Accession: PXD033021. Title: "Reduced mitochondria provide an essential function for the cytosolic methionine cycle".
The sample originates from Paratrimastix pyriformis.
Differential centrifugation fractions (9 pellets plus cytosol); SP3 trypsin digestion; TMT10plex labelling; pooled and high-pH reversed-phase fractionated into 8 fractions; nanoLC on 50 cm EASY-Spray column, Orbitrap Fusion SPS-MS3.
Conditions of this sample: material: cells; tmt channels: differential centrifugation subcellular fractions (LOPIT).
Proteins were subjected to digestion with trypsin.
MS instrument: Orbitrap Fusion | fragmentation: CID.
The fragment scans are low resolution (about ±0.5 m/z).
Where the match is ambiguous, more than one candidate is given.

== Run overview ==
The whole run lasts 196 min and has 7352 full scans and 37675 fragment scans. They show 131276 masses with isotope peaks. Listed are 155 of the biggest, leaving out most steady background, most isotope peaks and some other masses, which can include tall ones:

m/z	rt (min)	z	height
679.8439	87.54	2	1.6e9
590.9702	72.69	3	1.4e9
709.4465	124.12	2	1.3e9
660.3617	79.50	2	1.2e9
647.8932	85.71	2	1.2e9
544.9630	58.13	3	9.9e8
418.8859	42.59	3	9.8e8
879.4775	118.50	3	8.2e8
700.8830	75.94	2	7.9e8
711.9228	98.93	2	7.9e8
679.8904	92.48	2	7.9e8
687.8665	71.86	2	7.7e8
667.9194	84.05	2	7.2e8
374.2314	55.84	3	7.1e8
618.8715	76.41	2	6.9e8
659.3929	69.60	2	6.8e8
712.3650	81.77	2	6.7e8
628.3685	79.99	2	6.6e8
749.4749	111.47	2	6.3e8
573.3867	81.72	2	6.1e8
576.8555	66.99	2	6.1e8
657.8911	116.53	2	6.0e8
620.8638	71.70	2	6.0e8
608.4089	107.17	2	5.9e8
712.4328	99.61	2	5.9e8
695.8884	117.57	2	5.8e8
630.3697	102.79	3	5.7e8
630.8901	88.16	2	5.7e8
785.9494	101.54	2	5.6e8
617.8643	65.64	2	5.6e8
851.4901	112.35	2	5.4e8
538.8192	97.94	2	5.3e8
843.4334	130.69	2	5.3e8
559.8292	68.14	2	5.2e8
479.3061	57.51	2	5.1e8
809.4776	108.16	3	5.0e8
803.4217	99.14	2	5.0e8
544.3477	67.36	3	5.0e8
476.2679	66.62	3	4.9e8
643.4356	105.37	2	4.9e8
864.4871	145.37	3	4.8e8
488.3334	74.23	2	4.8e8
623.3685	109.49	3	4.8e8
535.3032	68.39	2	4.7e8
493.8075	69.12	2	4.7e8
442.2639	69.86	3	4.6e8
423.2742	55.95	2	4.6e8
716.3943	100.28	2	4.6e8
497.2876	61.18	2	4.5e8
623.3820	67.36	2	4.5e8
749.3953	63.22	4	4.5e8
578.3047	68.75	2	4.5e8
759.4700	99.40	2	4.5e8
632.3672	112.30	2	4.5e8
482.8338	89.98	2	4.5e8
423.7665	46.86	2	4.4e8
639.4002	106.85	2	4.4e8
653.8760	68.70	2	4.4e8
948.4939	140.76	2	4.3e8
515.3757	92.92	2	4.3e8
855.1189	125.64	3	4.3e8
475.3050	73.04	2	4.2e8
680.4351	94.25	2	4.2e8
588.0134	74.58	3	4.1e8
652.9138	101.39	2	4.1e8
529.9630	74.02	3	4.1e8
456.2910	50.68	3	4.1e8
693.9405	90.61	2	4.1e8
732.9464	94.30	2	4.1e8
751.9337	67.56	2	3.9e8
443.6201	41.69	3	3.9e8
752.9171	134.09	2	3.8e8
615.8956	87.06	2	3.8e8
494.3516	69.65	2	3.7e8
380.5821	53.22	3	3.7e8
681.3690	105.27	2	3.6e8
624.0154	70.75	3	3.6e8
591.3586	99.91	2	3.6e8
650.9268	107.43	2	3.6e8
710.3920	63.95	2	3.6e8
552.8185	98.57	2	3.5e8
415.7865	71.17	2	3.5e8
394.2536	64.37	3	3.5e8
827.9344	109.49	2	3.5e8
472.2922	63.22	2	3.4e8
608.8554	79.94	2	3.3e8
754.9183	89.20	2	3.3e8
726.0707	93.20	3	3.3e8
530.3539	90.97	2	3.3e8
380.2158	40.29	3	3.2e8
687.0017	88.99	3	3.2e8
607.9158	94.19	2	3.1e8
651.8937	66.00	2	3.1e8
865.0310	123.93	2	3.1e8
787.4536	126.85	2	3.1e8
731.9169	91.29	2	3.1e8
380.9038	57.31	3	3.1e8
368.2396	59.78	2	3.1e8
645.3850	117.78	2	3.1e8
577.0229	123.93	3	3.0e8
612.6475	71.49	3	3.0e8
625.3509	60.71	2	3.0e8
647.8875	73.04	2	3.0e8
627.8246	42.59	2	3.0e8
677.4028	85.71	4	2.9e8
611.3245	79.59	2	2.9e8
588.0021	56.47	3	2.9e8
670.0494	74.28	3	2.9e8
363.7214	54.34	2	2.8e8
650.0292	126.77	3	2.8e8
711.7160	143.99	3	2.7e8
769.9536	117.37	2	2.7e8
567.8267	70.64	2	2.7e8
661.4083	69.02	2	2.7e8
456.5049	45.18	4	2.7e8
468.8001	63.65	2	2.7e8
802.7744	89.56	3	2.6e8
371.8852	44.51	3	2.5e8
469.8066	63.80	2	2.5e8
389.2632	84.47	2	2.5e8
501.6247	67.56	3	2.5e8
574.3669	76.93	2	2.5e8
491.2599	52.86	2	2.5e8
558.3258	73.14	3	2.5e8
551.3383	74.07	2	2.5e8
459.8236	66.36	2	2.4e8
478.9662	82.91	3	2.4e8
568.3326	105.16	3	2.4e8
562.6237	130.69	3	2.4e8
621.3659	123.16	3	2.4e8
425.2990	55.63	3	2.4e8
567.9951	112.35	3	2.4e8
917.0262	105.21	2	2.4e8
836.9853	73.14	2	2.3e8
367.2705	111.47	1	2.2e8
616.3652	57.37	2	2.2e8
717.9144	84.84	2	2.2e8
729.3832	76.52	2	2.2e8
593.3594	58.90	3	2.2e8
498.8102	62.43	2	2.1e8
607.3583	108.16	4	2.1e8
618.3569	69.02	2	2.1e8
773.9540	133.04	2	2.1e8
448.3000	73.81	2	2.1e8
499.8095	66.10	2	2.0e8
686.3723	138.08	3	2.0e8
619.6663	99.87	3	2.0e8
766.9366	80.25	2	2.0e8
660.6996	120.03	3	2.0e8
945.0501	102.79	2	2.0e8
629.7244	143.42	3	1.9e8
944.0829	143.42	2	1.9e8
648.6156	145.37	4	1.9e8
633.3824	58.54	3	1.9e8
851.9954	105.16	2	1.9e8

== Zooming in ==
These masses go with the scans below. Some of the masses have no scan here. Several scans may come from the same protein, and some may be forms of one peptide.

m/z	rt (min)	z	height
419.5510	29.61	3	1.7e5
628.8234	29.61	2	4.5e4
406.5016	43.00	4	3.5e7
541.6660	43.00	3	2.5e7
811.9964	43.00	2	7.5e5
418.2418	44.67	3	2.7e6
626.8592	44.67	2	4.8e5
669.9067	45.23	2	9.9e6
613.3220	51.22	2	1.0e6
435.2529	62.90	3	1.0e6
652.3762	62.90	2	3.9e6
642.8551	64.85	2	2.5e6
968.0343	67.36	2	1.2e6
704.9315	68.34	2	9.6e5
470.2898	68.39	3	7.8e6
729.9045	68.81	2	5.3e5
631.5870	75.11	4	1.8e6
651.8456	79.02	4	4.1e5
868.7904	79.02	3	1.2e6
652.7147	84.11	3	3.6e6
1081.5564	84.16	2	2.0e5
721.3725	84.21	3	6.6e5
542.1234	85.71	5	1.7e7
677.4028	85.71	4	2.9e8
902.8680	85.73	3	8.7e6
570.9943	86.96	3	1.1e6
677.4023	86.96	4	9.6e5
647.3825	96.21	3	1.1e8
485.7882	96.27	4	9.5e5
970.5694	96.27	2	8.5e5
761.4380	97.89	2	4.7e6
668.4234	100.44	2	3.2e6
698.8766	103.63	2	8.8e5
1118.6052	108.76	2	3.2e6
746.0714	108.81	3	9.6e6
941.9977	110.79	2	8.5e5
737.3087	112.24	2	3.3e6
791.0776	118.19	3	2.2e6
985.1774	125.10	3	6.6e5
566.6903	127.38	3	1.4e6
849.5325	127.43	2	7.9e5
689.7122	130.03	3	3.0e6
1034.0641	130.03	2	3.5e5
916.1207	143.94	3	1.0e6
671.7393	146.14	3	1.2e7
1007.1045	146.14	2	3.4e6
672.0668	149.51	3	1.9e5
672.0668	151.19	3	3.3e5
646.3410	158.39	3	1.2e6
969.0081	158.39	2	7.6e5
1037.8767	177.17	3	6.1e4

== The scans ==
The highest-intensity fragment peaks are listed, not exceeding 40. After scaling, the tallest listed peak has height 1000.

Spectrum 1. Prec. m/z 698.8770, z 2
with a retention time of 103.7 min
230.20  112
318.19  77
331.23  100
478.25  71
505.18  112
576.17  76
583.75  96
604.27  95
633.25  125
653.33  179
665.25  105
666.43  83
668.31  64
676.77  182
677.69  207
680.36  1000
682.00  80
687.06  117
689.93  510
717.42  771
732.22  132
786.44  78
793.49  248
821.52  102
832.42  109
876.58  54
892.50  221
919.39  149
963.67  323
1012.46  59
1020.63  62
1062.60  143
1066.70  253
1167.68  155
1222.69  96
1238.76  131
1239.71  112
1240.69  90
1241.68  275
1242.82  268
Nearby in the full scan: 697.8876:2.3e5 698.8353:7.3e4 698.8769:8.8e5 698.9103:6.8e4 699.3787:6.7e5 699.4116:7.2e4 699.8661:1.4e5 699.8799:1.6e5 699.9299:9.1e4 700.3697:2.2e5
Match: (tmt)-TFSDLVAVC(cam)R, firm, 99%
Fragment ions:
m/z 318.19: y2-17
m/z 331.23: b1
m/z 478.25: b2
m/z 505.18: y4
m/z 604.27: y5
m/z 680.36: b4
m/z 689.93: precursor-18(2+)
m/z 717.42: y6
m/z 793.49: b5
m/z 832.42: y7
m/z 892.50: b6
m/z 919.39: y8
m/z 963.67: b7
m/z 1062.60: b8
m/z 1066.70: y9
m/z 1222.69: b9

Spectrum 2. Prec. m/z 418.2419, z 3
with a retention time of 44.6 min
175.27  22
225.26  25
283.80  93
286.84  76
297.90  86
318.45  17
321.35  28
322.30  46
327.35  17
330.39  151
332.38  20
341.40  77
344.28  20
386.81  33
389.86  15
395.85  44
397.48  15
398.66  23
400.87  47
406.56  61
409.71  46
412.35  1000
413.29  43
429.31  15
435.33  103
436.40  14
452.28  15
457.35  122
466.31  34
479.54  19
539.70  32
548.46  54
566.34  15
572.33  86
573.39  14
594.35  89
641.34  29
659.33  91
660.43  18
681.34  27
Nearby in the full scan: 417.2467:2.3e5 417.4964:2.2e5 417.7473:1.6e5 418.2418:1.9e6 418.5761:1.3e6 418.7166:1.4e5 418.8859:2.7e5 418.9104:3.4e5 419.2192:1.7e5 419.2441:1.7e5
Match: (tmt)-NLHSHLFR, firm, 99%
Fragment ions:
m/z 175.27: y1
m/z 286.84: y4(2+)
m/z 297.90: b3(2+)
m/z 322.30: y2
m/z 330.39: y5(2+)
m/z 341.40: b4(2+)
m/z 398.66: y6(2+)
m/z 409.71: b5(2+)
m/z 412.35: precursor-18(3+)
m/z 435.33: y3
m/z 436.40: y3 13C
m/z 457.35: b2
m/z 466.31: b6(2+)
m/z 572.33: y4
m/z 573.39: y4 13C
m/z 594.35: b3
m/z 641.34: y5-18
m/z 659.33: y5
m/z 660.43: y5 13C
m/z 681.34: b4

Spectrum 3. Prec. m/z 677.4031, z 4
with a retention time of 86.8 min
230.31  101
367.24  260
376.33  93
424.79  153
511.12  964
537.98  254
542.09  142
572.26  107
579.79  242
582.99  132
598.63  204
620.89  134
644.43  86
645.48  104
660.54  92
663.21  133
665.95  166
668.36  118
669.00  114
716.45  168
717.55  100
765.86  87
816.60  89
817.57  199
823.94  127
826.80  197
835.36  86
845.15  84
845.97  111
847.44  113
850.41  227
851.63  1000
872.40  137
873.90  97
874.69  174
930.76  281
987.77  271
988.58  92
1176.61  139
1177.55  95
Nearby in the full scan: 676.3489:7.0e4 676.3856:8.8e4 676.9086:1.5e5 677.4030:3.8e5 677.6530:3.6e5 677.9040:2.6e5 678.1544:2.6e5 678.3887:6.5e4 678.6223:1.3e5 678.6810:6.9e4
Match: (tmt)-TATC(cam)LALTDVK(tmt)PEDK(tmt)K(tmt), firm, 99%
Fragment ions:
m/z 367.24: y2(2+)
m/z 376.33: y1
m/z 537.98: y5(2+)
m/z 579.79: b9-18(2+)
m/z 620.89: y10(3+)
m/z 663.21: b4
m/z 716.45: y6(2+) or y2-17
m/z 823.94: y8(2+)
m/z 847.44: b6
m/z 873.90: y9(2+)
m/z 930.76: y10(2+)
m/z 987.77: b14(2+)
m/z 1176.61: b9
m/z 1177.55: b9 13C

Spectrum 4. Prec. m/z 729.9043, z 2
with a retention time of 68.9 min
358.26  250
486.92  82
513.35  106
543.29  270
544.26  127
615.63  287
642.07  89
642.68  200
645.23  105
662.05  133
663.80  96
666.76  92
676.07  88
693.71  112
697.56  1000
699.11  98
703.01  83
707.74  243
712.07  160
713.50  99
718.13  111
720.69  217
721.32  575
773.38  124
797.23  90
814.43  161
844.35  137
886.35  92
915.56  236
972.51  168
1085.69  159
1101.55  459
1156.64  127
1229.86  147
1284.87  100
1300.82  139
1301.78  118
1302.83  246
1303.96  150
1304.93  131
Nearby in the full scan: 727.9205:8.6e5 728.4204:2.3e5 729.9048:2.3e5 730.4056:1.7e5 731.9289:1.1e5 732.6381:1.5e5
Match: (tmt)-QWTQAQLAQR, firm, 99%
Fragment ions:
m/z 358.26: b1
m/z 544.26: b2
m/z 645.23: b3
m/z 721.32: precursor-18(2+)
m/z 773.38: b4
m/z 814.43: y7
m/z 844.35: b5
m/z 915.56: y8
m/z 972.51: b6
m/z 1085.69: b7
m/z 1101.55: y9
m/z 1156.64: b8

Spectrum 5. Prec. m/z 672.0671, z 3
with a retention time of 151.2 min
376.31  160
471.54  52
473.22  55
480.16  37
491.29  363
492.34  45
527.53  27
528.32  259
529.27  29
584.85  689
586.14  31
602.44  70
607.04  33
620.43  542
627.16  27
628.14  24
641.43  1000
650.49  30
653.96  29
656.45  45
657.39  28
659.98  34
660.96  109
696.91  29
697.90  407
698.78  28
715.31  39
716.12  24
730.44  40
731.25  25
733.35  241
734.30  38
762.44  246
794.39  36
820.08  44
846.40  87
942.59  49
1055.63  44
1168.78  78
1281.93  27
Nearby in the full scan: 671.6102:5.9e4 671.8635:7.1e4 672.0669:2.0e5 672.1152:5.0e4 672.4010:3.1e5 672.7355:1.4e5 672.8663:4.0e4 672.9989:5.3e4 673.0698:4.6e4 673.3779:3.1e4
Match: (tmt)-IDQIN(deam)QILILEDK(tmt), tentative, 40%; else (tmt)-IDQINQ(deam)ILILEDK(tmt), speculative, 35%; else (tmt)-IDQ(deam)INQILILEDK(tmt), speculative, 20%
Localization is not certain.
Fragment ions (best match):
m/z 376.31: y1
m/z 491.29: y2
m/z 492.34: y2 13C
m/z 584.85: b8(2+)
m/z 602.44: y3-18
m/z 620.43: y3
m/z 641.43: b9(2+)
m/z 697.90: b10(2+)
m/z 733.35: y4
m/z 734.30: y4 13C
m/z 762.44: b11(2+)
m/z 820.08: b12(2+)
m/z 846.40: y5
m/z 942.59: b6
m/z 1055.63: b7
m/z 1168.78: b8
m/z 1281.93: b9

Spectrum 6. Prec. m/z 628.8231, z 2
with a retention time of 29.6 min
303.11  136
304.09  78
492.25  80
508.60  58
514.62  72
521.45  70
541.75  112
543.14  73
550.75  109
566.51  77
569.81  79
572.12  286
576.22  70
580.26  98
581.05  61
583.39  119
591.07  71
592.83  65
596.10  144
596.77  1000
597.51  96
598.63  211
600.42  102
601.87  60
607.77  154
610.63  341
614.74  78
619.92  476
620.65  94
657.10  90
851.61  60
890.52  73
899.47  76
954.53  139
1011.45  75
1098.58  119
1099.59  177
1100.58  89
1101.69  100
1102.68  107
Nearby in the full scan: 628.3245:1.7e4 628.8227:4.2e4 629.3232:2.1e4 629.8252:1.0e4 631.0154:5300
Match: (tmt)-GALENHC(cam)AR, good, 85%
Fragment ions:
m/z 541.75: b8(2+)
m/z 543.14: y4
m/z 600.42: b4
m/z 619.92: precursor-18(2+)
m/z 620.65: precursor-17(2+)
m/z 657.10: y5
m/z 851.61: b6
m/z 899.47: y7
m/z 1011.45: b7

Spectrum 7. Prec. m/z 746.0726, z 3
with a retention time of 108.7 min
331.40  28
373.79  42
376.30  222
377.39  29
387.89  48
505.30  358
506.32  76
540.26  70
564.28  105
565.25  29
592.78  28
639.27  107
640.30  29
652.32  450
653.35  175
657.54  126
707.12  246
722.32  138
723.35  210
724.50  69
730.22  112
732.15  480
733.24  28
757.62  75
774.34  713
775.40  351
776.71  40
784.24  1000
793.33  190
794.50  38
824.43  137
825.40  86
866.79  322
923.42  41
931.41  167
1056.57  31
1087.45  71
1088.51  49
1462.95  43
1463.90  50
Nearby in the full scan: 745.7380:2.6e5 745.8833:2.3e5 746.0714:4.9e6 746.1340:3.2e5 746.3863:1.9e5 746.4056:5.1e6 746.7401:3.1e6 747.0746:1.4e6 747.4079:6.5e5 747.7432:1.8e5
Match: (tmt)-YGNPIPGQQEVTAFEK(tmt), firm, 99%
Fragment ions:
m/z 376.30: y1
m/z 377.39: y1 13C
m/z 505.30: y2
m/z 506.32: y2 13C
m/z 564.28: b3
m/z 565.25: b3 13C
m/z 592.78: b9(2+)
m/z 652.32: y3
m/z 653.35: y3 13C
m/z 657.54: b10(2+)
m/z 707.12: b11(2+)
m/z 723.35: y4
m/z 724.50: y4 13C
m/z 732.15: y11(2+)
m/z 757.62: b12(2+)
m/z 774.34: b5
m/z 775.40: b5 13C
m/z 784.24: b13-18(2+)
m/z 793.33: b13(2+)
m/z 824.43: y5
m/z 825.40: y5 13C
m/z 866.79: b14(2+)
m/z 923.42: y6
m/z 931.41: b15(2+)
m/z 1056.57: b8

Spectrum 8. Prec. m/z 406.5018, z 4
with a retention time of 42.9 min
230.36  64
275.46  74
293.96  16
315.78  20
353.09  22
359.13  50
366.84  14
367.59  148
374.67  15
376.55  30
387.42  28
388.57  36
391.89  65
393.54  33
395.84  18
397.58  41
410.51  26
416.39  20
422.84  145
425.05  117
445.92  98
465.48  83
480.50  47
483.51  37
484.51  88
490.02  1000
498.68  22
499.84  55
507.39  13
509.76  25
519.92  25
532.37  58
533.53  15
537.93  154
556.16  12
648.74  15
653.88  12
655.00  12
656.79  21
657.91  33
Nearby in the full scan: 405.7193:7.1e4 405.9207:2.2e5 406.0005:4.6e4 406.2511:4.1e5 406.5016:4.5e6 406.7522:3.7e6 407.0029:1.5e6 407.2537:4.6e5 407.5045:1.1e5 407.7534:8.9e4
Match: (tmt)-YRPEDK(tmt)K(tmt), good, 95%
Fragment ions:
m/z 367.59: y2(2+)
m/z 425.05: y3(2+)
m/z 445.92: b5(2+)
m/z 532.37: b2-17
m/z 533.53: b2-17 13C
m/z 537.93: y5(2+)

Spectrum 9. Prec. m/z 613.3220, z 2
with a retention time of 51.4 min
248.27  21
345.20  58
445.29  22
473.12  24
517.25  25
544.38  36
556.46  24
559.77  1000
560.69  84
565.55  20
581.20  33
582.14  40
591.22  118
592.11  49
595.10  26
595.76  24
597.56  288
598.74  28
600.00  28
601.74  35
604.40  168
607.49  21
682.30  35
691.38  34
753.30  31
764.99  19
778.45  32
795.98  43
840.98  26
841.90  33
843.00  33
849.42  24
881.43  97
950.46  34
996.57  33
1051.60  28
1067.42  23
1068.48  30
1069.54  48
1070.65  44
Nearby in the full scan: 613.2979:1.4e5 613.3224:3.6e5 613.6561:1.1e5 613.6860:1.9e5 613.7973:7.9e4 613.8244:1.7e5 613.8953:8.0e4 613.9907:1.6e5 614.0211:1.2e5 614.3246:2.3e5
Match: (tmt)-DQAFSATTR, firm, 99%
Fragment ions:
m/z 345.20: b1
m/z 445.29: a2
m/z 473.12: b2
m/z 517.25: y5-18
m/z 544.38: b3
m/z 604.40: precursor-18(2+)
m/z 682.30: y6
m/z 691.38: b4
m/z 753.30: y7
m/z 778.45: b5
m/z 849.42: b6
m/z 881.43: y8
m/z 950.46: b7
m/z 1051.60: b8

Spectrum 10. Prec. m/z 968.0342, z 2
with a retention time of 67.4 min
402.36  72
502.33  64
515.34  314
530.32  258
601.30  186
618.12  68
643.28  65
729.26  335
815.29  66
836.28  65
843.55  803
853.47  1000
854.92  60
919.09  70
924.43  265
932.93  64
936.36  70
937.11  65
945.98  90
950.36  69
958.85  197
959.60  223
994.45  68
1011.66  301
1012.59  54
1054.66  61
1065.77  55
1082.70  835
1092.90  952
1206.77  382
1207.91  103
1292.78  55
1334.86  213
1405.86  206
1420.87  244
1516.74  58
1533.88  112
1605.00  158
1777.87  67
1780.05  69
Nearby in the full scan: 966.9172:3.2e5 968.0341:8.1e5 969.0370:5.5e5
Match: (tmt)-TAQAQNPAAPLQPAATR, firm, 99%
Fragment ions:
m/z 402.36: b2
m/z 502.33: a3
m/z 515.34: y5
m/z 530.32: b3
m/z 601.30: b4
m/z 843.55: b6
m/z 853.47: y8
m/z 924.43: y9
m/z 958.85: precursor-18(2+)
m/z 1011.66: b8
m/z 1012.59: b8 13C
m/z 1054.66: a9
m/z 1065.77: b9-17
m/z 1082.70: b9
m/z 1092.90: y11
m/z 1206.77: y12
m/z 1207.91: y12 13C
m/z 1292.78: b11
m/z 1334.86: y13
m/z 1405.86: y14
m/z 1420.87: b12
m/z 1516.74: y15-17
m/z 1533.88: y15
m/z 1605.00: y16

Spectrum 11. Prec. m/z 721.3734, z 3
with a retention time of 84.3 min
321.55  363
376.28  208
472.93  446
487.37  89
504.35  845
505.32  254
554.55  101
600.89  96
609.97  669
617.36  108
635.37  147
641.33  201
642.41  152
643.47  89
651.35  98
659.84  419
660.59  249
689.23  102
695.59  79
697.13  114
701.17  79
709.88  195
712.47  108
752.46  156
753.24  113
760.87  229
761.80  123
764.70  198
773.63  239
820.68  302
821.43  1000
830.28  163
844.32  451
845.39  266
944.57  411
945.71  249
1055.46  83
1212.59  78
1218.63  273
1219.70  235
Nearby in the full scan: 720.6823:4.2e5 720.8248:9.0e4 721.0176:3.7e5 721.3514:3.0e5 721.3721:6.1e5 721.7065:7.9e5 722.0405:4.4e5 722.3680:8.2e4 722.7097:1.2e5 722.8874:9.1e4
Match: (tmt)-SEDPDAPNYPETIQK(tmt), firm, 99%
Fragment ions:
m/z 376.28: y1
m/z 472.93: y6(2+)
m/z 487.37: y2-17
m/z 504.35: y2
m/z 505.32: y2 13C
m/z 554.55: y7(2+)
m/z 600.89: b9-18(2+)
m/z 609.97: b9(2+)
m/z 617.36: y3
m/z 651.35: y9-17(2+) or y9-18(2+)
m/z 659.84: y9(2+)
m/z 695.59: y10(2+)
m/z 773.63: b12(2+)
m/z 830.28: b13(2+)
m/z 844.32: b6
m/z 845.39: b6 13C
m/z 944.57: y6
m/z 945.71: y6 13C
m/z 1055.46: b8
m/z 1218.63: b9
m/z 1219.70: b9 13C

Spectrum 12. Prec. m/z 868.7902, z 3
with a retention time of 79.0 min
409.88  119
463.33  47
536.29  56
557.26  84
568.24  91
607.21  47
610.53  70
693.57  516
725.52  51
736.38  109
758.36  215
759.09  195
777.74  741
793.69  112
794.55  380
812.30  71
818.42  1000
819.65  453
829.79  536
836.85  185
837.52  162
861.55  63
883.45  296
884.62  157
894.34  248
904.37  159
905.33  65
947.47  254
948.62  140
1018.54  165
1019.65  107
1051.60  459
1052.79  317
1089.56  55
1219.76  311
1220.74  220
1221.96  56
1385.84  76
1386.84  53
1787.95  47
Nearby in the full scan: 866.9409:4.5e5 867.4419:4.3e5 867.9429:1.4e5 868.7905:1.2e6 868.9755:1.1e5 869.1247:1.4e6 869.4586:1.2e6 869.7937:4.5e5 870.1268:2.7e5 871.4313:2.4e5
Match: (tmt)-TPEPASAPAPAPQAAAEPEESK(tmt), firm, 99%
Fragment ions:
m/z 409.88: y5(2+)
m/z 463.33: y2
m/z 536.29: y8-18(2+)
m/z 557.26: b3
m/z 610.53: b11(2+)
m/z 693.57: y11(2+)
m/z 725.52: b5
m/z 758.36: b14(2+)
m/z 777.74: y13(2+)
m/z 793.69: b15(2+)
m/z 812.30: b6
m/z 818.42: y5
m/z 829.79: b16(2+)
m/z 861.55: y15(2+)
m/z 883.45: b7
m/z 884.62: b7 13C
m/z 894.34: b17(2+)
m/z 947.47: y6
m/z 948.62: y6 13C
m/z 1018.54: y7
m/z 1019.65: y7 13C
m/z 1051.60: b9
m/z 1052.79: b9 13C
m/z 1089.56: y8
m/z 1219.76: b11
m/z 1220.74: b11 13C
m/z 1385.84: y11
m/z 1386.84: y11 13C

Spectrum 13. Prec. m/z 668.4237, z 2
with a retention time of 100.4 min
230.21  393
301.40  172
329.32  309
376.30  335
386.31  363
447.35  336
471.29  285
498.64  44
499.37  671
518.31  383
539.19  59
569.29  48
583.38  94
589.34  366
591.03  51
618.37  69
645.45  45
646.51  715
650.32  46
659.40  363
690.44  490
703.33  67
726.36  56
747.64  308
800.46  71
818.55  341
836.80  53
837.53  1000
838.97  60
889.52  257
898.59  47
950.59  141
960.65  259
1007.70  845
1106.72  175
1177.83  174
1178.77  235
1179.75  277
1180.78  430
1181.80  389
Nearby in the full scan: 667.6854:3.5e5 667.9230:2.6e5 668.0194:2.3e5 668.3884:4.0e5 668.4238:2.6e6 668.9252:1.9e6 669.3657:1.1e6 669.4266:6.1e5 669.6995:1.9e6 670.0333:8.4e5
Match: (tmt)-VGIFTAAAK(tmt), firm, 99%
Fragment ions:
m/z 301.40: a1
m/z 329.32: b1
m/z 376.30: y1
m/z 386.31: b2
m/z 447.35: y2
m/z 471.29: a3
m/z 499.37: b3
m/z 518.31: y3
m/z 589.34: y4
m/z 618.37: a4
m/z 646.51: b4
m/z 659.40: precursor-18(2+)
m/z 690.44: y5
m/z 747.64: b5
m/z 800.46: b6-18
m/z 818.55: b6
m/z 837.53: y6
m/z 889.52: b7
m/z 950.59: y7
m/z 960.65: b8
m/z 1007.70: y8

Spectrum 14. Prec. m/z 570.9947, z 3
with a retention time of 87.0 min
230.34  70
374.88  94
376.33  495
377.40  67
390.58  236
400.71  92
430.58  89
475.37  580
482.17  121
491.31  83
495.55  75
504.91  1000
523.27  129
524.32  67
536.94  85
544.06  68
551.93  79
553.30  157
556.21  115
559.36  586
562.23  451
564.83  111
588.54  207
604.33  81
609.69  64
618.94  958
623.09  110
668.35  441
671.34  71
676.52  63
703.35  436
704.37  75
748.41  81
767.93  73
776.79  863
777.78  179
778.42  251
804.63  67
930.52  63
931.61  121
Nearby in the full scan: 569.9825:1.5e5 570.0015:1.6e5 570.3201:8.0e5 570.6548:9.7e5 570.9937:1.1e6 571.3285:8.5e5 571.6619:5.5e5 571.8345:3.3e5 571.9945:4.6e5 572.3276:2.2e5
Match: K(tmt)MDVPYC(cam)IVK(tmt), good, 90%; else (tmt)-KMDVPYC(cam)IVK(tmt), speculative, 5%
Localization is not certain.
Fragment ions (best match):
m/z 374.88: y4(2+)
m/z 376.33: y1
m/z 377.40: y1 13C
m/z 400.71: b5(2+)
m/z 475.37: y2
m/z 482.17: b6(2+)
m/z 504.91: y6(2+)
m/z 553.30: b7-18(2+)
m/z 562.23: b7(2+)
m/z 588.54: y3
m/z 604.33: b3
m/z 618.94: b8(2+)
m/z 668.35: b9(2+)
m/z 703.35: b4
m/z 704.37: b4 13C
m/z 748.41: y4

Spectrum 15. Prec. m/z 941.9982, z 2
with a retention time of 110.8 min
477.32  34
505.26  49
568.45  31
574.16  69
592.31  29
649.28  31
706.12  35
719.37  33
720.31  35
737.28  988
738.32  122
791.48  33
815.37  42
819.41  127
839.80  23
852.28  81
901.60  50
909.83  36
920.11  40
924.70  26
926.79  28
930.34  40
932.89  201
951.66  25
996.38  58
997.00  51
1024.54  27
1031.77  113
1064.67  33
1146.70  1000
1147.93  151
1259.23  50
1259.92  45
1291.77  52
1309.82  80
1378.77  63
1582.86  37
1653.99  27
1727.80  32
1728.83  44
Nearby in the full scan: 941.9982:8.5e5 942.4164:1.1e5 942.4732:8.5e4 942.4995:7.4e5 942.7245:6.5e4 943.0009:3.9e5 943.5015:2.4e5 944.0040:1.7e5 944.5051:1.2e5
Match: (tmt)-AGFSGGLLVDYPNSTR, firm, 99%
Fragment ions:
m/z 505.26: b3
m/z 592.31: b4
m/z 649.28: b5
m/z 719.37: y6-18
m/z 720.31: y6-17
m/z 737.28: y6
m/z 738.32: y6 13C
m/z 791.48: a7
m/z 819.41: b7
m/z 852.28: y7
m/z 951.66: y8
m/z 1031.77: b9
m/z 1064.67: y9
m/z 1146.70: b10
m/z 1309.82: b11
m/z 1582.86: y15

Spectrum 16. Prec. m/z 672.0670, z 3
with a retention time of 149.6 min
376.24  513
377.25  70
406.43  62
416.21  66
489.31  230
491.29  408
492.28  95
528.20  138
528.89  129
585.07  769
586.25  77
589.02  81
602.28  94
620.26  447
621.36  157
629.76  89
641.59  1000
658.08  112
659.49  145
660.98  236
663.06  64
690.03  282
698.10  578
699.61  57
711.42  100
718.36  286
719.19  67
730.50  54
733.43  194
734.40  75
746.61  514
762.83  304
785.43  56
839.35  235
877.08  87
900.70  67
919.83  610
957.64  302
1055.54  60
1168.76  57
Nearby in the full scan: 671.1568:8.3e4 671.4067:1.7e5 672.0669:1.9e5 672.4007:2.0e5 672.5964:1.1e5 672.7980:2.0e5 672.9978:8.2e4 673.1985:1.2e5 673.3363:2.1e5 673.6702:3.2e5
Match: (tmt)-IDQIN(deam)QILILEDK(tmt), tentative, 50%; else (tmt)-IDQINQ(deam)ILILEDK(tmt), tentative, 45%
Localization is not certain.
Fragment ions (best match):
m/z 376.24: y1
m/z 377.25: y1 13C
m/z 491.29: y2
m/z 492.28: y2 13C
m/z 528.20: b7(2+) or y7-18(2+)
m/z 585.07: b8(2+)
m/z 602.28: y3-18
m/z 620.26: y3
m/z 621.36: y3 13C
m/z 641.59: b9(2+)
m/z 698.10: b10(2+)
m/z 699.61: b4
m/z 733.43: y4
m/z 734.40: y4 13C
m/z 762.83: b11(2+)
m/z 1055.54: b7
m/z 1168.76: b8

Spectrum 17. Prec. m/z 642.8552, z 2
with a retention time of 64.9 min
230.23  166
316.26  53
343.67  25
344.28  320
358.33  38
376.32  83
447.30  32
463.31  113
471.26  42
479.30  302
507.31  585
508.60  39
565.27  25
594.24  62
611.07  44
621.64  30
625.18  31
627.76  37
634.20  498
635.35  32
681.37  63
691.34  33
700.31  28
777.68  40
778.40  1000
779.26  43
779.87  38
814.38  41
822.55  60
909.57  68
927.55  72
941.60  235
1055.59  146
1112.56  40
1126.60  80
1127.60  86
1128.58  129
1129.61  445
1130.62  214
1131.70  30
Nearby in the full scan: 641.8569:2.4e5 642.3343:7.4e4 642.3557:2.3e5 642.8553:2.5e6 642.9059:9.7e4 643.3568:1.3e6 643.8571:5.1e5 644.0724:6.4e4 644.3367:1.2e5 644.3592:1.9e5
Match: (tmt)-NYPSMSK(tmt), firm, 99%
Fragment ions:
m/z 316.26: a1
m/z 344.28: b1
m/z 358.33: y1-18
m/z 376.32: y1
m/z 463.31: y2
m/z 471.26: y6(2+)
m/z 479.30: a2
m/z 507.31: b2
m/z 594.24: y3
m/z 634.20: precursor-18(2+)
m/z 681.37: y4
m/z 691.34: b4
m/z 778.40: y5
m/z 779.26: y5 13C
m/z 822.55: b5
m/z 909.57: b6
m/z 941.60: y6

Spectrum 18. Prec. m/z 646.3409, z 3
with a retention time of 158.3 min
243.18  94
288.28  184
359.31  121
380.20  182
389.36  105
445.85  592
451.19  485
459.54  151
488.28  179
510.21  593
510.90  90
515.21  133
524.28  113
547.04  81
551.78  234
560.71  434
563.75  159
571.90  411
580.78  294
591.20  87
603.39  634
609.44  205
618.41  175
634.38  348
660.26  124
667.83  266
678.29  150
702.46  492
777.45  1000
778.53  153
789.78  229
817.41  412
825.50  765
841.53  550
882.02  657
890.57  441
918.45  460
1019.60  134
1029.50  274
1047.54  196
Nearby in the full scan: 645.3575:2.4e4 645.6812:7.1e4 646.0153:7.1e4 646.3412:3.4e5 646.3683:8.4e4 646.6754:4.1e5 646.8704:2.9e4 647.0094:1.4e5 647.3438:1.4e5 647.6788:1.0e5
Match: (tmt)-FDVSVIETDVDEALR, firm, 99%
Fragment ions:
m/z 288.28: y2
m/z 359.31: y3
m/z 389.36: b5(2+)
m/z 488.28: y4
m/z 510.21: b7(2+)
m/z 524.28: y9(2+)
m/z 551.78: b8-18(2+)
m/z 560.71: b8(2+)
m/z 580.78: y10(2+)
m/z 603.39: y5
m/z 609.44: b9-18(2+)
m/z 618.41: b9(2+)
m/z 667.83: b10(2+)
m/z 678.29: b4
m/z 702.46: y6
m/z 777.45: b5
m/z 778.53: b5 13C
m/z 817.41: y7
m/z 825.50: b13(2+)
m/z 882.02: b14(2+)
m/z 890.57: b6
m/z 918.45: y8
m/z 1019.60: b7
m/z 1029.50: y9-18
m/z 1047.54: y9

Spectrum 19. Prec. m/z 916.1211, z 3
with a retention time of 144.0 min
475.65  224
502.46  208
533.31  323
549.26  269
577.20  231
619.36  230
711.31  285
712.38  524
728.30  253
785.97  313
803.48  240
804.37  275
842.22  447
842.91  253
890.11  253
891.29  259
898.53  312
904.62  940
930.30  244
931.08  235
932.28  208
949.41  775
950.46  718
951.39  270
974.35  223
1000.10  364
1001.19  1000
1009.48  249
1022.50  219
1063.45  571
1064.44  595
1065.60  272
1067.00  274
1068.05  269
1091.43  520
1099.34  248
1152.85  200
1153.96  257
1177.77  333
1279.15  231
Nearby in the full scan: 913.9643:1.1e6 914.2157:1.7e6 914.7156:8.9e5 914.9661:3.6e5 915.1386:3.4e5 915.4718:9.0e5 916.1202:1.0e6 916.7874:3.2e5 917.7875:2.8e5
Match: (tmt)-YLILASMMSQSDINPM(ox)TAQETR as its M+1 isotope, good, 85%
Fragment ions:
m/z 533.31: y4
m/z 619.36: b3
m/z 728.30: b11(2+)
m/z 803.48: b5
m/z 842.22: b13(2+)
m/z 890.11: b14-18(2+)
m/z 949.41: y8
m/z 1063.45: y9
m/z 1064.44: y19(2+)
m/z 1152.85: b8

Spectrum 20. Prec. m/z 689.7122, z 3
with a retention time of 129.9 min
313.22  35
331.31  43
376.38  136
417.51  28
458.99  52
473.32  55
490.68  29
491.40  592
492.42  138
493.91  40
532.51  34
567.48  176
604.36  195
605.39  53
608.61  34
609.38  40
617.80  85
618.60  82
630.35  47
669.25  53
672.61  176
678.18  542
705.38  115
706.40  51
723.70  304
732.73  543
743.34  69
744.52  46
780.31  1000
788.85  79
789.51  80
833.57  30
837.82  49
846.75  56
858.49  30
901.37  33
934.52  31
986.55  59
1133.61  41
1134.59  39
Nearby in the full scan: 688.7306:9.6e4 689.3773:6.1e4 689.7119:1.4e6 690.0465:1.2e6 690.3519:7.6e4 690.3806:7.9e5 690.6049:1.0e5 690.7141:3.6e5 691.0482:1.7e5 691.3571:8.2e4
Match: (tmt)-TPAMIN(deam)QFTQTLDK(tmt), good, 95%
Fragment ions:
m/z 331.31: b1
m/z 376.38: y1
m/z 473.32: y2-18
m/z 491.40: y2
m/z 492.42: y2 13C
m/z 493.91: b7(2+)
m/z 567.48: b8(2+)
m/z 604.36: y3
m/z 617.80: b9(2+)
m/z 630.35: b4
m/z 705.38: y4
m/z 706.40: y4 13C
m/z 723.70: b11-18(2+)
m/z 732.73: b11(2+)
m/z 743.34: b5
m/z 780.31: b12-18(2+)
m/z 788.85: b12(2+)
m/z 833.57: y5
m/z 858.49: b6
m/z 934.52: y6
m/z 986.55: b7
m/z 1133.61: b8

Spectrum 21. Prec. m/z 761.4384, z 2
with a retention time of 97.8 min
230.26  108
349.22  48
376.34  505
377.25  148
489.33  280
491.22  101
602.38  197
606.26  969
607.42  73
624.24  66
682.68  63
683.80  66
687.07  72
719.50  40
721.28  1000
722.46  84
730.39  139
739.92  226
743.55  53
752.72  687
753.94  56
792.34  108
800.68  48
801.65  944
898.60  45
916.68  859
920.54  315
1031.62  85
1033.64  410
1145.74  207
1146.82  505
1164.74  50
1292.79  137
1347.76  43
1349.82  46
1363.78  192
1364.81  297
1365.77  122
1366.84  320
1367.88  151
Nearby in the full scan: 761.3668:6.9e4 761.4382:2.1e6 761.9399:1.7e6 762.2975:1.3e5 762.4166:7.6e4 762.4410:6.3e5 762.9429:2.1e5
Match: (tmt)-FNDDAQLIK(tmt), firm, 99%
Fragment ions:
m/z 349.22: a1
m/z 376.34: y1
m/z 489.33: y2
m/z 491.22: b2
m/z 602.38: y3
m/z 606.26: b3
m/z 607.42: b3 13C
m/z 721.28: b4
m/z 722.46: b4 13C
m/z 730.39: y4
m/z 752.72: precursor-18(2+)
m/z 792.34: b5
m/z 801.65: y5
m/z 898.60: y6-18
m/z 916.68: y6
m/z 920.54: b6
m/z 1031.62: y7
m/z 1033.64: b7
m/z 1145.74: y8
m/z 1146.82: b8

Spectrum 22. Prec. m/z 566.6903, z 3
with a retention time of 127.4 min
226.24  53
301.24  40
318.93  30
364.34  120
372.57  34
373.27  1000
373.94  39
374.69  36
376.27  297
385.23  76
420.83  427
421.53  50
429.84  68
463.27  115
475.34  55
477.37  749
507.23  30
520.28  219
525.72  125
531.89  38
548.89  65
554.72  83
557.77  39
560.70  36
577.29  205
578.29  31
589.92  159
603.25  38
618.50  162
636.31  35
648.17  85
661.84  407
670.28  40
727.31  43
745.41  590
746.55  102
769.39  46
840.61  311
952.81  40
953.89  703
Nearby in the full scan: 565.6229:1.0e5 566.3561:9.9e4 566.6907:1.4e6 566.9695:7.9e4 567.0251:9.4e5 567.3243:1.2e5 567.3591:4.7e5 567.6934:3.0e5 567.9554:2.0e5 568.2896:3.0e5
Match: (tmt)-AIELLALPAGGSK(tmt), firm, 99%
Fragment ions:
m/z 301.24: b1
m/z 364.34: y6-18(2+)
m/z 373.27: y6(2+)
m/z 376.27: y1
m/z 420.83: b6(2+)
m/z 429.84: y7(2+)
m/z 463.27: y2
m/z 477.37: b7(2+)
m/z 520.28: y3
m/z 525.72: b8(2+)
m/z 577.29: y4
m/z 589.92: b10(2+)
m/z 618.50: b11(2+)
m/z 648.17: y5
m/z 661.84: b12(2+)
m/z 745.41: y6
m/z 746.55: y6 13C
m/z 769.39: b5
m/z 840.61: b6

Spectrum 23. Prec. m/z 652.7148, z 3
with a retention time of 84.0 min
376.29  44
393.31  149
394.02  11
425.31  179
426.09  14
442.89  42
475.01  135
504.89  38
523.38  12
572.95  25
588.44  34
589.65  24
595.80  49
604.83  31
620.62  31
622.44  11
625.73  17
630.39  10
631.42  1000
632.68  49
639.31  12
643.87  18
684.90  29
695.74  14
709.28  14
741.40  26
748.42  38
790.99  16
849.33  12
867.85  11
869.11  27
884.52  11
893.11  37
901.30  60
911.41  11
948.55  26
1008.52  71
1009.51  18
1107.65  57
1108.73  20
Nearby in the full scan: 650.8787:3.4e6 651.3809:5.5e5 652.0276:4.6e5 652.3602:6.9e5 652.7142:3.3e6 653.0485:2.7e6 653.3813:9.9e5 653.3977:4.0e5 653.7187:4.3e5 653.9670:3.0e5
Compared with scan 14, the neutral mass is about 245.16 Da heavier. Shared peaks include that scan's y1, y3, y4 and y6(2+). Shifted by that mass, divided by the ion's charge: that scan's b4 to 948.55, b6(2+) to 604.83, b7(2+) to 684.90, b8(2+) to 741.40.
Match: (tmt)-K(tmt)M(ox)DVPYC(cam)IVK(tmt), firm, 99%
Fragment ions:
m/z 376.29: y1
m/z 425.31: b3(2+)
m/z 475.01: b4(2+)
m/z 504.89: y6(2+)
m/z 588.44: y3
m/z 595.80: b6-18(2+)
m/z 604.83: b6(2+)
m/z 684.90: b7(2+)
m/z 741.40: b8(2+)
m/z 748.42: y4
m/z 948.55: b4
m/z 1008.52: y6
m/z 1009.51: y6 13C
m/z 1107.65: y7
m/z 1108.73: y7 13C

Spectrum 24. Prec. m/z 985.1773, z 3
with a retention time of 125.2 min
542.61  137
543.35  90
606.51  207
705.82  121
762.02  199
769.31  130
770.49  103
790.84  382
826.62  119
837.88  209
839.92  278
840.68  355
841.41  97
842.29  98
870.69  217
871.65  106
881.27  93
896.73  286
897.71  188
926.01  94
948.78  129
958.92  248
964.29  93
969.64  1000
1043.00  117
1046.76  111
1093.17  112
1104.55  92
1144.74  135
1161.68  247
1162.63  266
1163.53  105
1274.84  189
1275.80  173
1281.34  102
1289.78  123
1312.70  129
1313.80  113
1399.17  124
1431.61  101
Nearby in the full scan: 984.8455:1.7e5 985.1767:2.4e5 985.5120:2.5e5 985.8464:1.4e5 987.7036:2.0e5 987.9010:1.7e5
Match: not identified

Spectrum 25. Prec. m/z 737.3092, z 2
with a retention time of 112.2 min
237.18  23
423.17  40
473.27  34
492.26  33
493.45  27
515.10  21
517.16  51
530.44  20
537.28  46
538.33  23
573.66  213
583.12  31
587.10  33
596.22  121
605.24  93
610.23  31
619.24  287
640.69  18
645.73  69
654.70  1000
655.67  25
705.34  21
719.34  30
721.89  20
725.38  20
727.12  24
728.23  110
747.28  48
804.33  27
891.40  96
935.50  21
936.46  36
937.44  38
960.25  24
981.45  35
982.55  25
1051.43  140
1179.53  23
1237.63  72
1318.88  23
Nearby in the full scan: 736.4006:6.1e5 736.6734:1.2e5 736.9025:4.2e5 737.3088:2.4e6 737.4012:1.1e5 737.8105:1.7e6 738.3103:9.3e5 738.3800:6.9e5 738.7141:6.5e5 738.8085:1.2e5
Match: no reliable match

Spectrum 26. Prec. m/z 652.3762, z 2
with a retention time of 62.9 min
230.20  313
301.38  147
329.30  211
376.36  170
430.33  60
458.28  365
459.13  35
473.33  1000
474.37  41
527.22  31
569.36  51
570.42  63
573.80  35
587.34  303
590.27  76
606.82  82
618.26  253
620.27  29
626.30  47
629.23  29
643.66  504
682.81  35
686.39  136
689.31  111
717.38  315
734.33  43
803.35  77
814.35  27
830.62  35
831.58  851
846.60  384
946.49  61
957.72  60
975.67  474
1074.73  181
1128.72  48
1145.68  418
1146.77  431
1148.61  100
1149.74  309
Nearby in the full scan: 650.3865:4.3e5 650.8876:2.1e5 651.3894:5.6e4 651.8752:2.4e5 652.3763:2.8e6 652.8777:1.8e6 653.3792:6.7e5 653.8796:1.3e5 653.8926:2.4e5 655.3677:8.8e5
Match: (tmt)-VEC(cam)VNPK(tmt), firm, 99%
Fragment ions:
m/z 301.38: a1
m/z 329.30: b1
m/z 376.36: y1
m/z 430.33: a2
m/z 458.28: b2
m/z 459.13: b2 13C
m/z 473.33: y2
m/z 474.37: y2 13C
m/z 569.36: y3-18
m/z 570.42: y3-17
m/z 587.34: y3
m/z 590.27: a3
m/z 618.26: b3
m/z 643.66: precursor-18(2+)
m/z 686.39: y4
m/z 689.31: a4
m/z 717.38: b4
m/z 803.35: a5
m/z 814.35: b5-17
m/z 831.58: b5
m/z 846.60: y5
m/z 975.67: y6

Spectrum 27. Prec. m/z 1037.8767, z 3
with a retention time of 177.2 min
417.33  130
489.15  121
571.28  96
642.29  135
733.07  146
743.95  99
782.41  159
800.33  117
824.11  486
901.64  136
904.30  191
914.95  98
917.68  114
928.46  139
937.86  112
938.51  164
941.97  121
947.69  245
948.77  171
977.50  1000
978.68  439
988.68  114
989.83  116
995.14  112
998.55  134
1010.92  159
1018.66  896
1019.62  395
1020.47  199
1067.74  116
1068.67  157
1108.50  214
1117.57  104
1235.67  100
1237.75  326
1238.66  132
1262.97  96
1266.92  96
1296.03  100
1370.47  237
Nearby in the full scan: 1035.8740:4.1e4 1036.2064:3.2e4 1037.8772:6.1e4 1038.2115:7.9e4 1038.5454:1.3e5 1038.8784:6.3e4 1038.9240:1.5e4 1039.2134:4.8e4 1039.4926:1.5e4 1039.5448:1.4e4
Match: (tmt)-EIVASAFAPFGDIVDIEMPMSTANK(tmt), firm, 99%
Fragment ions:
m/z 571.28: b3
m/z 642.29: b4
m/z 782.41: b6-18
m/z 800.33: b6
m/z 824.11: b14(2+)
m/z 947.69: b7
m/z 948.77: b7 13C
m/z 977.50: y7
m/z 978.68: y7 13C
m/z 1018.66: b8
m/z 1019.62: b8 13C
m/z 1108.50: y8
m/z 1235.67: y21(2+)
m/z 1237.75: y9
m/z 1238.66: y9 13C

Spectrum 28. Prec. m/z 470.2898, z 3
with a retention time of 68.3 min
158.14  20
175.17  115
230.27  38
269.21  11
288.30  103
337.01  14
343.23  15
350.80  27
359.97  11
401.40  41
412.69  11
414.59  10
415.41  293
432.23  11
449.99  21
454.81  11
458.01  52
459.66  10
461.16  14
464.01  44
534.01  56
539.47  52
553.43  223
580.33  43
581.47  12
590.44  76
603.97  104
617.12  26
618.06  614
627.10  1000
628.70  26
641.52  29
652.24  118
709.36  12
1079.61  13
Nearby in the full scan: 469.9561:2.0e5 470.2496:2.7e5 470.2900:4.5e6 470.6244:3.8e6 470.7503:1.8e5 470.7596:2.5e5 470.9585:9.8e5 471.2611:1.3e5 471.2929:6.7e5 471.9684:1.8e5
Match: (tmt)-LK(tmt)EIYER, good, 85%
Fragment ions:
m/z 158.14: y1-17
m/z 175.17: y1
m/z 343.23: b1
m/z 415.41: b3(2+)
m/z 534.01: y6(2+)
m/z 553.43: b5(2+)
m/z 580.33: y4
m/z 581.47: y4 13C
m/z 618.06: b6(2+)
m/z 709.36: y5

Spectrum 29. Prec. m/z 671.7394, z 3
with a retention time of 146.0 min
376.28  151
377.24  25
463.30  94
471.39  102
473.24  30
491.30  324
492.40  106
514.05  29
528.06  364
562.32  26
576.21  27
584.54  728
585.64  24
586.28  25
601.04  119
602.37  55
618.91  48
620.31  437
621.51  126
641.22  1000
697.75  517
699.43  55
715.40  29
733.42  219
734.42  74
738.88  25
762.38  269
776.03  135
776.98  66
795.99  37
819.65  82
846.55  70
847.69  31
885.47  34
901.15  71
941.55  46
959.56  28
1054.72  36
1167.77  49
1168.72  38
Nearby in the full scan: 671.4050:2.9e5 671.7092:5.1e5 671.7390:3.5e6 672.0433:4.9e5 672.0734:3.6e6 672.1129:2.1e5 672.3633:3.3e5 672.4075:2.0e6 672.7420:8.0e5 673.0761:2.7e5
Match: (tmt)-IDQINQILILEDK(tmt), firm, 99%
Fragment ions:
m/z 376.28: y1
m/z 377.24: y1 13C
m/z 471.39: b6(2+) or y6-18(2+)
m/z 473.24: y2-18
m/z 491.30: y2
m/z 492.40: y2 13C
m/z 528.06: b7(2+)
m/z 584.54: b8(2+)
m/z 586.28: b3
m/z 601.04: y8(2+)
m/z 602.37: y3-18
m/z 620.31: y3
m/z 621.51: y3 13C
m/z 641.22: b9(2+)
m/z 697.75: b10(2+)
m/z 699.43: b4
m/z 715.40: y4-18
m/z 733.42: y4
m/z 734.42: y4 13C
m/z 762.38: b11(2+)
m/z 819.65: b12(2+)
m/z 846.55: y5
m/z 847.69: y5 13C
m/z 941.55: b6
m/z 959.56: y6
m/z 1167.77: b8
m/z 1168.72: b8 13C

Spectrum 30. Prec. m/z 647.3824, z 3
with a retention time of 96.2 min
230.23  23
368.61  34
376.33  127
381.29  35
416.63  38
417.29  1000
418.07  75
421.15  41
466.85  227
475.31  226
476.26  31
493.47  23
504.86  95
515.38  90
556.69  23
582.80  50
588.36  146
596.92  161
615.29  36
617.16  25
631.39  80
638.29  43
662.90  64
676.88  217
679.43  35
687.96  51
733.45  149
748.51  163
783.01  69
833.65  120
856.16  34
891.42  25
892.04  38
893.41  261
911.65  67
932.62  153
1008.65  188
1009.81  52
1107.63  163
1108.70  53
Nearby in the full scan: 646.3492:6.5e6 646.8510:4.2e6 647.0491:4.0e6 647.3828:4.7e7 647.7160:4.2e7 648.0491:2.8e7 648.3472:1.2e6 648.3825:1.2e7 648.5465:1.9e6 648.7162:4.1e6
Compared with scan 14, the neutral mass is about 229.16 Da heavier. Shared peaks include that scan's y1, y2, y3, y4 and y6(2+). Moved by the same mass, divided by the ion's charge: scan 14's b3 to 833.65, b4 to 932.62, b5(2+) to 515.38, b6(2+) to 596.92, b7(2+) to 676.88.
Match: (tmt)-K(tmt)MDVPYC(cam)IVK(tmt), firm, 99%
Fragment ions:
m/z 376.33: y1
m/z 417.29: b3(2+)
m/z 466.85: b4(2+)
m/z 475.31: y2
m/z 476.26: y2 13C
m/z 504.86: y6(2+)
m/z 515.38: b5(2+)
m/z 588.36: y3
m/z 596.92: b6(2+)
m/z 676.88: b7(2+)
m/z 733.45: b8(2+)
m/z 748.51: y4
m/z 783.01: b9(2+)
m/z 833.65: b3
m/z 911.65: y5
m/z 932.62: b4
m/z 1008.65: y6
m/z 1009.81: y6 13C
m/z 1107.63: y7
m/z 1108.70: y7 13C

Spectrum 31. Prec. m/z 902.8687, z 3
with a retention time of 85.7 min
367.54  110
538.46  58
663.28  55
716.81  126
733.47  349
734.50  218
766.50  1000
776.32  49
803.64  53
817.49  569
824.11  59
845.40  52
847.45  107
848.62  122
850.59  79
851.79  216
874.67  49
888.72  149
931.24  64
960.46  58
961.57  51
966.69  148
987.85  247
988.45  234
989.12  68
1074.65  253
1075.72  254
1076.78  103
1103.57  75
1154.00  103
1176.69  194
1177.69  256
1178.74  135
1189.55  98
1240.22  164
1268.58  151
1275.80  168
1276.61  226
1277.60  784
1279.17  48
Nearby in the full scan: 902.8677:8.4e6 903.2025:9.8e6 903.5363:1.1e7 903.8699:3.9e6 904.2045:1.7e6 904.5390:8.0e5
The same neutral mass as scan 3, in a different charge state. Recurring here: that scan's b4, b6, b9, b14(2+) and y2(2+).
Match: (tmt)-TATC(cam)LALTDVK(tmt)PEDK(tmt)K(tmt), firm, 99%
Fragment ions:
m/z 367.54: y2(2+)
m/z 663.28: b4
m/z 716.81: y6(2+)
m/z 733.47: y2
m/z 734.50: y2 13C
m/z 776.32: b5
m/z 847.45: b6
m/z 848.62: y3
m/z 987.85: b14(2+)
m/z 1074.65: y5
m/z 1176.69: b9
m/z 1275.80: b10

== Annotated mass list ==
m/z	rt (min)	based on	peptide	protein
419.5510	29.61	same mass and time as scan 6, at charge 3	(tmt)-GALENHC(cam)AR	COP9 signalosome complex subunit 2 (A0ABQ8UHK6)
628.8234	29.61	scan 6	(tmt)-GALENHC(cam)AR	COP9 signalosome complex subunit 2 (A0ABQ8UHK6)
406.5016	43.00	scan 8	(tmt)-YRPEDK(tmt)K(tmt)	60S ribosomal protein L7a (Q3SAE0)
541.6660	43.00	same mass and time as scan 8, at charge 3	(tmt)-YRPEDK(tmt)K(tmt)	60S ribosomal protein L7a (Q3SAE0)
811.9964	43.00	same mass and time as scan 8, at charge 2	(tmt)-YRPEDK(tmt)K(tmt)	60S ribosomal protein L7a (Q3SAE0)
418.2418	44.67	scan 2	(tmt)-NLHSHLFR	Stromal cell-derived factor 2 (A0ABQ8UPZ2)
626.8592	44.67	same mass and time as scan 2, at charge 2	(tmt)-NLHSHLFR	Stromal cell-derived factor 2 (A0ABQ8UPZ2)
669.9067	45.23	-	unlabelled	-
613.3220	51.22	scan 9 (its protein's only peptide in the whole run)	(tmt)-DQAFSATTR	Tyrosyl-tRNA synthetase (A0ABQ8UPR6) (rests on one peptide)
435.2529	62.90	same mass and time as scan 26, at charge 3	(tmt)-VEC(cam)VNPK(tmt)	Stromal cell-derived factor 2 (A0ABQ8UPZ2)
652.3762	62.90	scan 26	(tmt)-VEC(cam)VNPK(tmt)	Stromal cell-derived factor 2 (A0ABQ8UPZ2)
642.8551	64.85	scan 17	(tmt)-NYPSMSK(tmt)	COP9 signalosome complex subunit 2 (A0ABQ8UHK6)
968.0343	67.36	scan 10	(tmt)-TAQAQNPAAPLQPAATR	Eukaryotic translation initiation factor 2A (A0ABQ8UXZ4)
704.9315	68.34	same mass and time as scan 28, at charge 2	(tmt)-LK(tmt)EIYER	COP9 signalosome complex subunit 2 (A0ABQ8UHK6)
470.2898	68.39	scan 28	(tmt)-LK(tmt)EIYER	COP9 signalosome complex subunit 2 (A0ABQ8UHK6)
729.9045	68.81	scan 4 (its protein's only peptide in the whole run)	(tmt)-QWTQAQLAQR	Transcription factor MBF1 (A0ABQ8UAS5) (rests on one peptide)
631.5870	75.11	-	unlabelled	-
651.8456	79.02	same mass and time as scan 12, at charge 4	(tmt)-TPEPASAPAPAPQAAAEPEESK(tmt)	Eukaryotic translation initiation factor 2A (A0ABQ8UXZ4)
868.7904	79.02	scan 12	(tmt)-TPEPASAPAPAPQAAAEPEESK(tmt)	Eukaryotic translation initiation factor 2A (A0ABQ8UXZ4)
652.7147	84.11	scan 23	(tmt)-K(tmt)M(ox)DVPYC(cam)IVK(tmt)	60S ribosomal protein L7a (Q3SAE0)
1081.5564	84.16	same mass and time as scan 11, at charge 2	(tmt)-SEDPDAPNYPETIQK(tmt)	DNA helicase (A0ABQ8UJ77)
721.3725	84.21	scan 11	(tmt)-SEDPDAPNYPETIQK(tmt)	DNA helicase (A0ABQ8UJ77)
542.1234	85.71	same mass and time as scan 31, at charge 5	(tmt)-TATC(cam)LALTDVK(tmt)PEDK(tmt)K(tmt)	60S ribosomal protein L7a (Q3SAE0)
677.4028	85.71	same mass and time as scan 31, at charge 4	(tmt)-TATC(cam)LALTDVK(tmt)PEDK(tmt)K(tmt)	60S ribosomal protein L7a (Q3SAE0)
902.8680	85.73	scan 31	(tmt)-TATC(cam)LALTDVK(tmt)PEDK(tmt)K(tmt)	60S ribosomal protein L7a (Q3SAE0)
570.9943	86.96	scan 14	K(tmt)MDVPYC(cam)IVK(tmt) (site uncertain)	60S ribosomal protein L7a (Q3SAE0)
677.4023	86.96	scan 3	(tmt)-TATC(cam)LALTDVK(tmt)PEDK(tmt)K(tmt)	60S ribosomal protein L7a (Q3SAE0)
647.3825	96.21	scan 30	(tmt)-K(tmt)MDVPYC(cam)IVK(tmt)	60S ribosomal protein L7a (Q3SAE0)
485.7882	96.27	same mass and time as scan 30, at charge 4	(tmt)-K(tmt)MDVPYC(cam)IVK(tmt)	60S ribosomal protein L7a (Q3SAE0)
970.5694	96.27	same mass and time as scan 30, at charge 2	(tmt)-K(tmt)MDVPYC(cam)IVK(tmt)	60S ribosomal protein L7a (Q3SAE0)
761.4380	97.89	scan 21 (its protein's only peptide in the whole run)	(tmt)-FNDDAQLIK(tmt)	Intraflagellar transport protein 56 (A0ABQ8URU3) (rests on one peptide)
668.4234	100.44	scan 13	(tmt)-VGIFTAAAK(tmt)	Eukaryotic translation initiation factor 2A (A0ABQ8UXZ4)
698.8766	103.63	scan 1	(tmt)-TFSDLVAVC(cam)R	60S ribosomal protein L7a (Q3SAE0)
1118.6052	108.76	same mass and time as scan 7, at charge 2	(tmt)-YGNPIPGQQEVTAFEK(tmt)	Stromal cell-derived factor 2 (A0ABQ8UPZ2)
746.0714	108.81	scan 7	(tmt)-YGNPIPGQQEVTAFEK(tmt)	Stromal cell-derived factor 2 (A0ABQ8UPZ2)
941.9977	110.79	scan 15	(tmt)-AGFSGGLLVDYPNSTR	Williams-beuren syndrome critical region protein (A0ABQ8UDF0)
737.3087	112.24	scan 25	unlabelled	-
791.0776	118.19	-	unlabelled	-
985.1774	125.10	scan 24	unlabelled	-
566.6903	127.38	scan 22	(tmt)-AIELLALPAGGSK(tmt)	Williams-beuren syndrome critical region protein (A0ABQ8UDF0)
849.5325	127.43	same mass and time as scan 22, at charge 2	(tmt)-AIELLALPAGGSK(tmt)	Williams-beuren syndrome critical region protein (A0ABQ8UDF0)
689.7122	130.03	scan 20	(tmt)-TPAMIN(deam)QFTQTLDK(tmt)	60S ribosomal protein L7a (Q3SAE0)
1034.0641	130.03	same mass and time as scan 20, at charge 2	(tmt)-TPAMIN(deam)QFTQTLDK(tmt)	60S ribosomal protein L7a (Q3SAE0)
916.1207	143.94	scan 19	(tmt)-YLILASMMSQSDINPM(ox)TAQETR as its M+1 isotope	COP9 signalosome complex subunit 2 (A0ABQ8UHK6)
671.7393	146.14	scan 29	(tmt)-IDQINQILILEDK(tmt)	COP9 signalosome complex subunit 2 (A0ABQ8UHK6)
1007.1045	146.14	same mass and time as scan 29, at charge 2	(tmt)-IDQINQILILEDK(tmt)	COP9 signalosome complex subunit 2 (A0ABQ8UHK6)
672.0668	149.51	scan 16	(tmt)-IDQIN(deam)QILILEDK(tmt) (site uncertain)	COP9 signalosome complex subunit 2 (A0ABQ8UHK6)
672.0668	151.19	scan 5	(tmt)-IDQIN(deam)QILILEDK(tmt) (site uncertain)	COP9 signalosome complex subunit 2 (A0ABQ8UHK6)
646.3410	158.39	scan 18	(tmt)-FDVSVIETDVDEALR	DNA helicase (A0ABQ8UJ77)
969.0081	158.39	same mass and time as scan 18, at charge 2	(tmt)-FDVSVIETDVDEALR	DNA helicase (A0ABQ8UJ77)
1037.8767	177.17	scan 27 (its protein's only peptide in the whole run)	(tmt)-EIVASAFAPFGDIVDIEMPMSTANK(tmt)	Peptidyl-prolyl cis-trans isomerase E (A0ABQ8UI11) (rests on one peptide)

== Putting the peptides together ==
- Scans 1, 3, 8, 14, 20, 23, 30 and 31: 5 peptides of 60S ribosomal protein L7a (PAPYR_7921, Q3SAE0). These scans cover residues 76-89, 102-108, 176-185 and 198-223 of its 267 residues.
- Scans 2, 7 and 26: 3 peptides of Stromal cell-derived factor 2 (PAPYR_3825, A0ABQ8UPZ2). These scans cover residues 119-126, 153-159 and 190-205 of its 287 residues.
- Scans 5, 6, 16, 17, 19, 28 and 29: 5 peptides of COP9 signalosome complex subunit 2 (PAPYR_6561, A0ABQ8UHK6). These scans cover residues 69-77, 319-325, 369-375, 434-455 and 559-571 of its 600 residues.
- Scans 10, 12 and 13: 3 peptides of Eukaryotic translation initiation factor 2A (PAPYR_1097, A0ABQ8UXZ4). These scans cover residues 167-183, 204-212 and 627-648 of its 790 residues.
- Scans 11 and 18: 2 peptides of DNA helicase (PAPYR_6963, A0ABQ8UJ77). These scans cover residues 26-40 and 590-604 of its 668 residues.
- Scans 15 and 22: 2 peptides of Williams-beuren syndrome critical region protein (PAPYR_8298, A0ABQ8UDF0). These scans cover residues 39-51 and 140-155 of its 248 residues.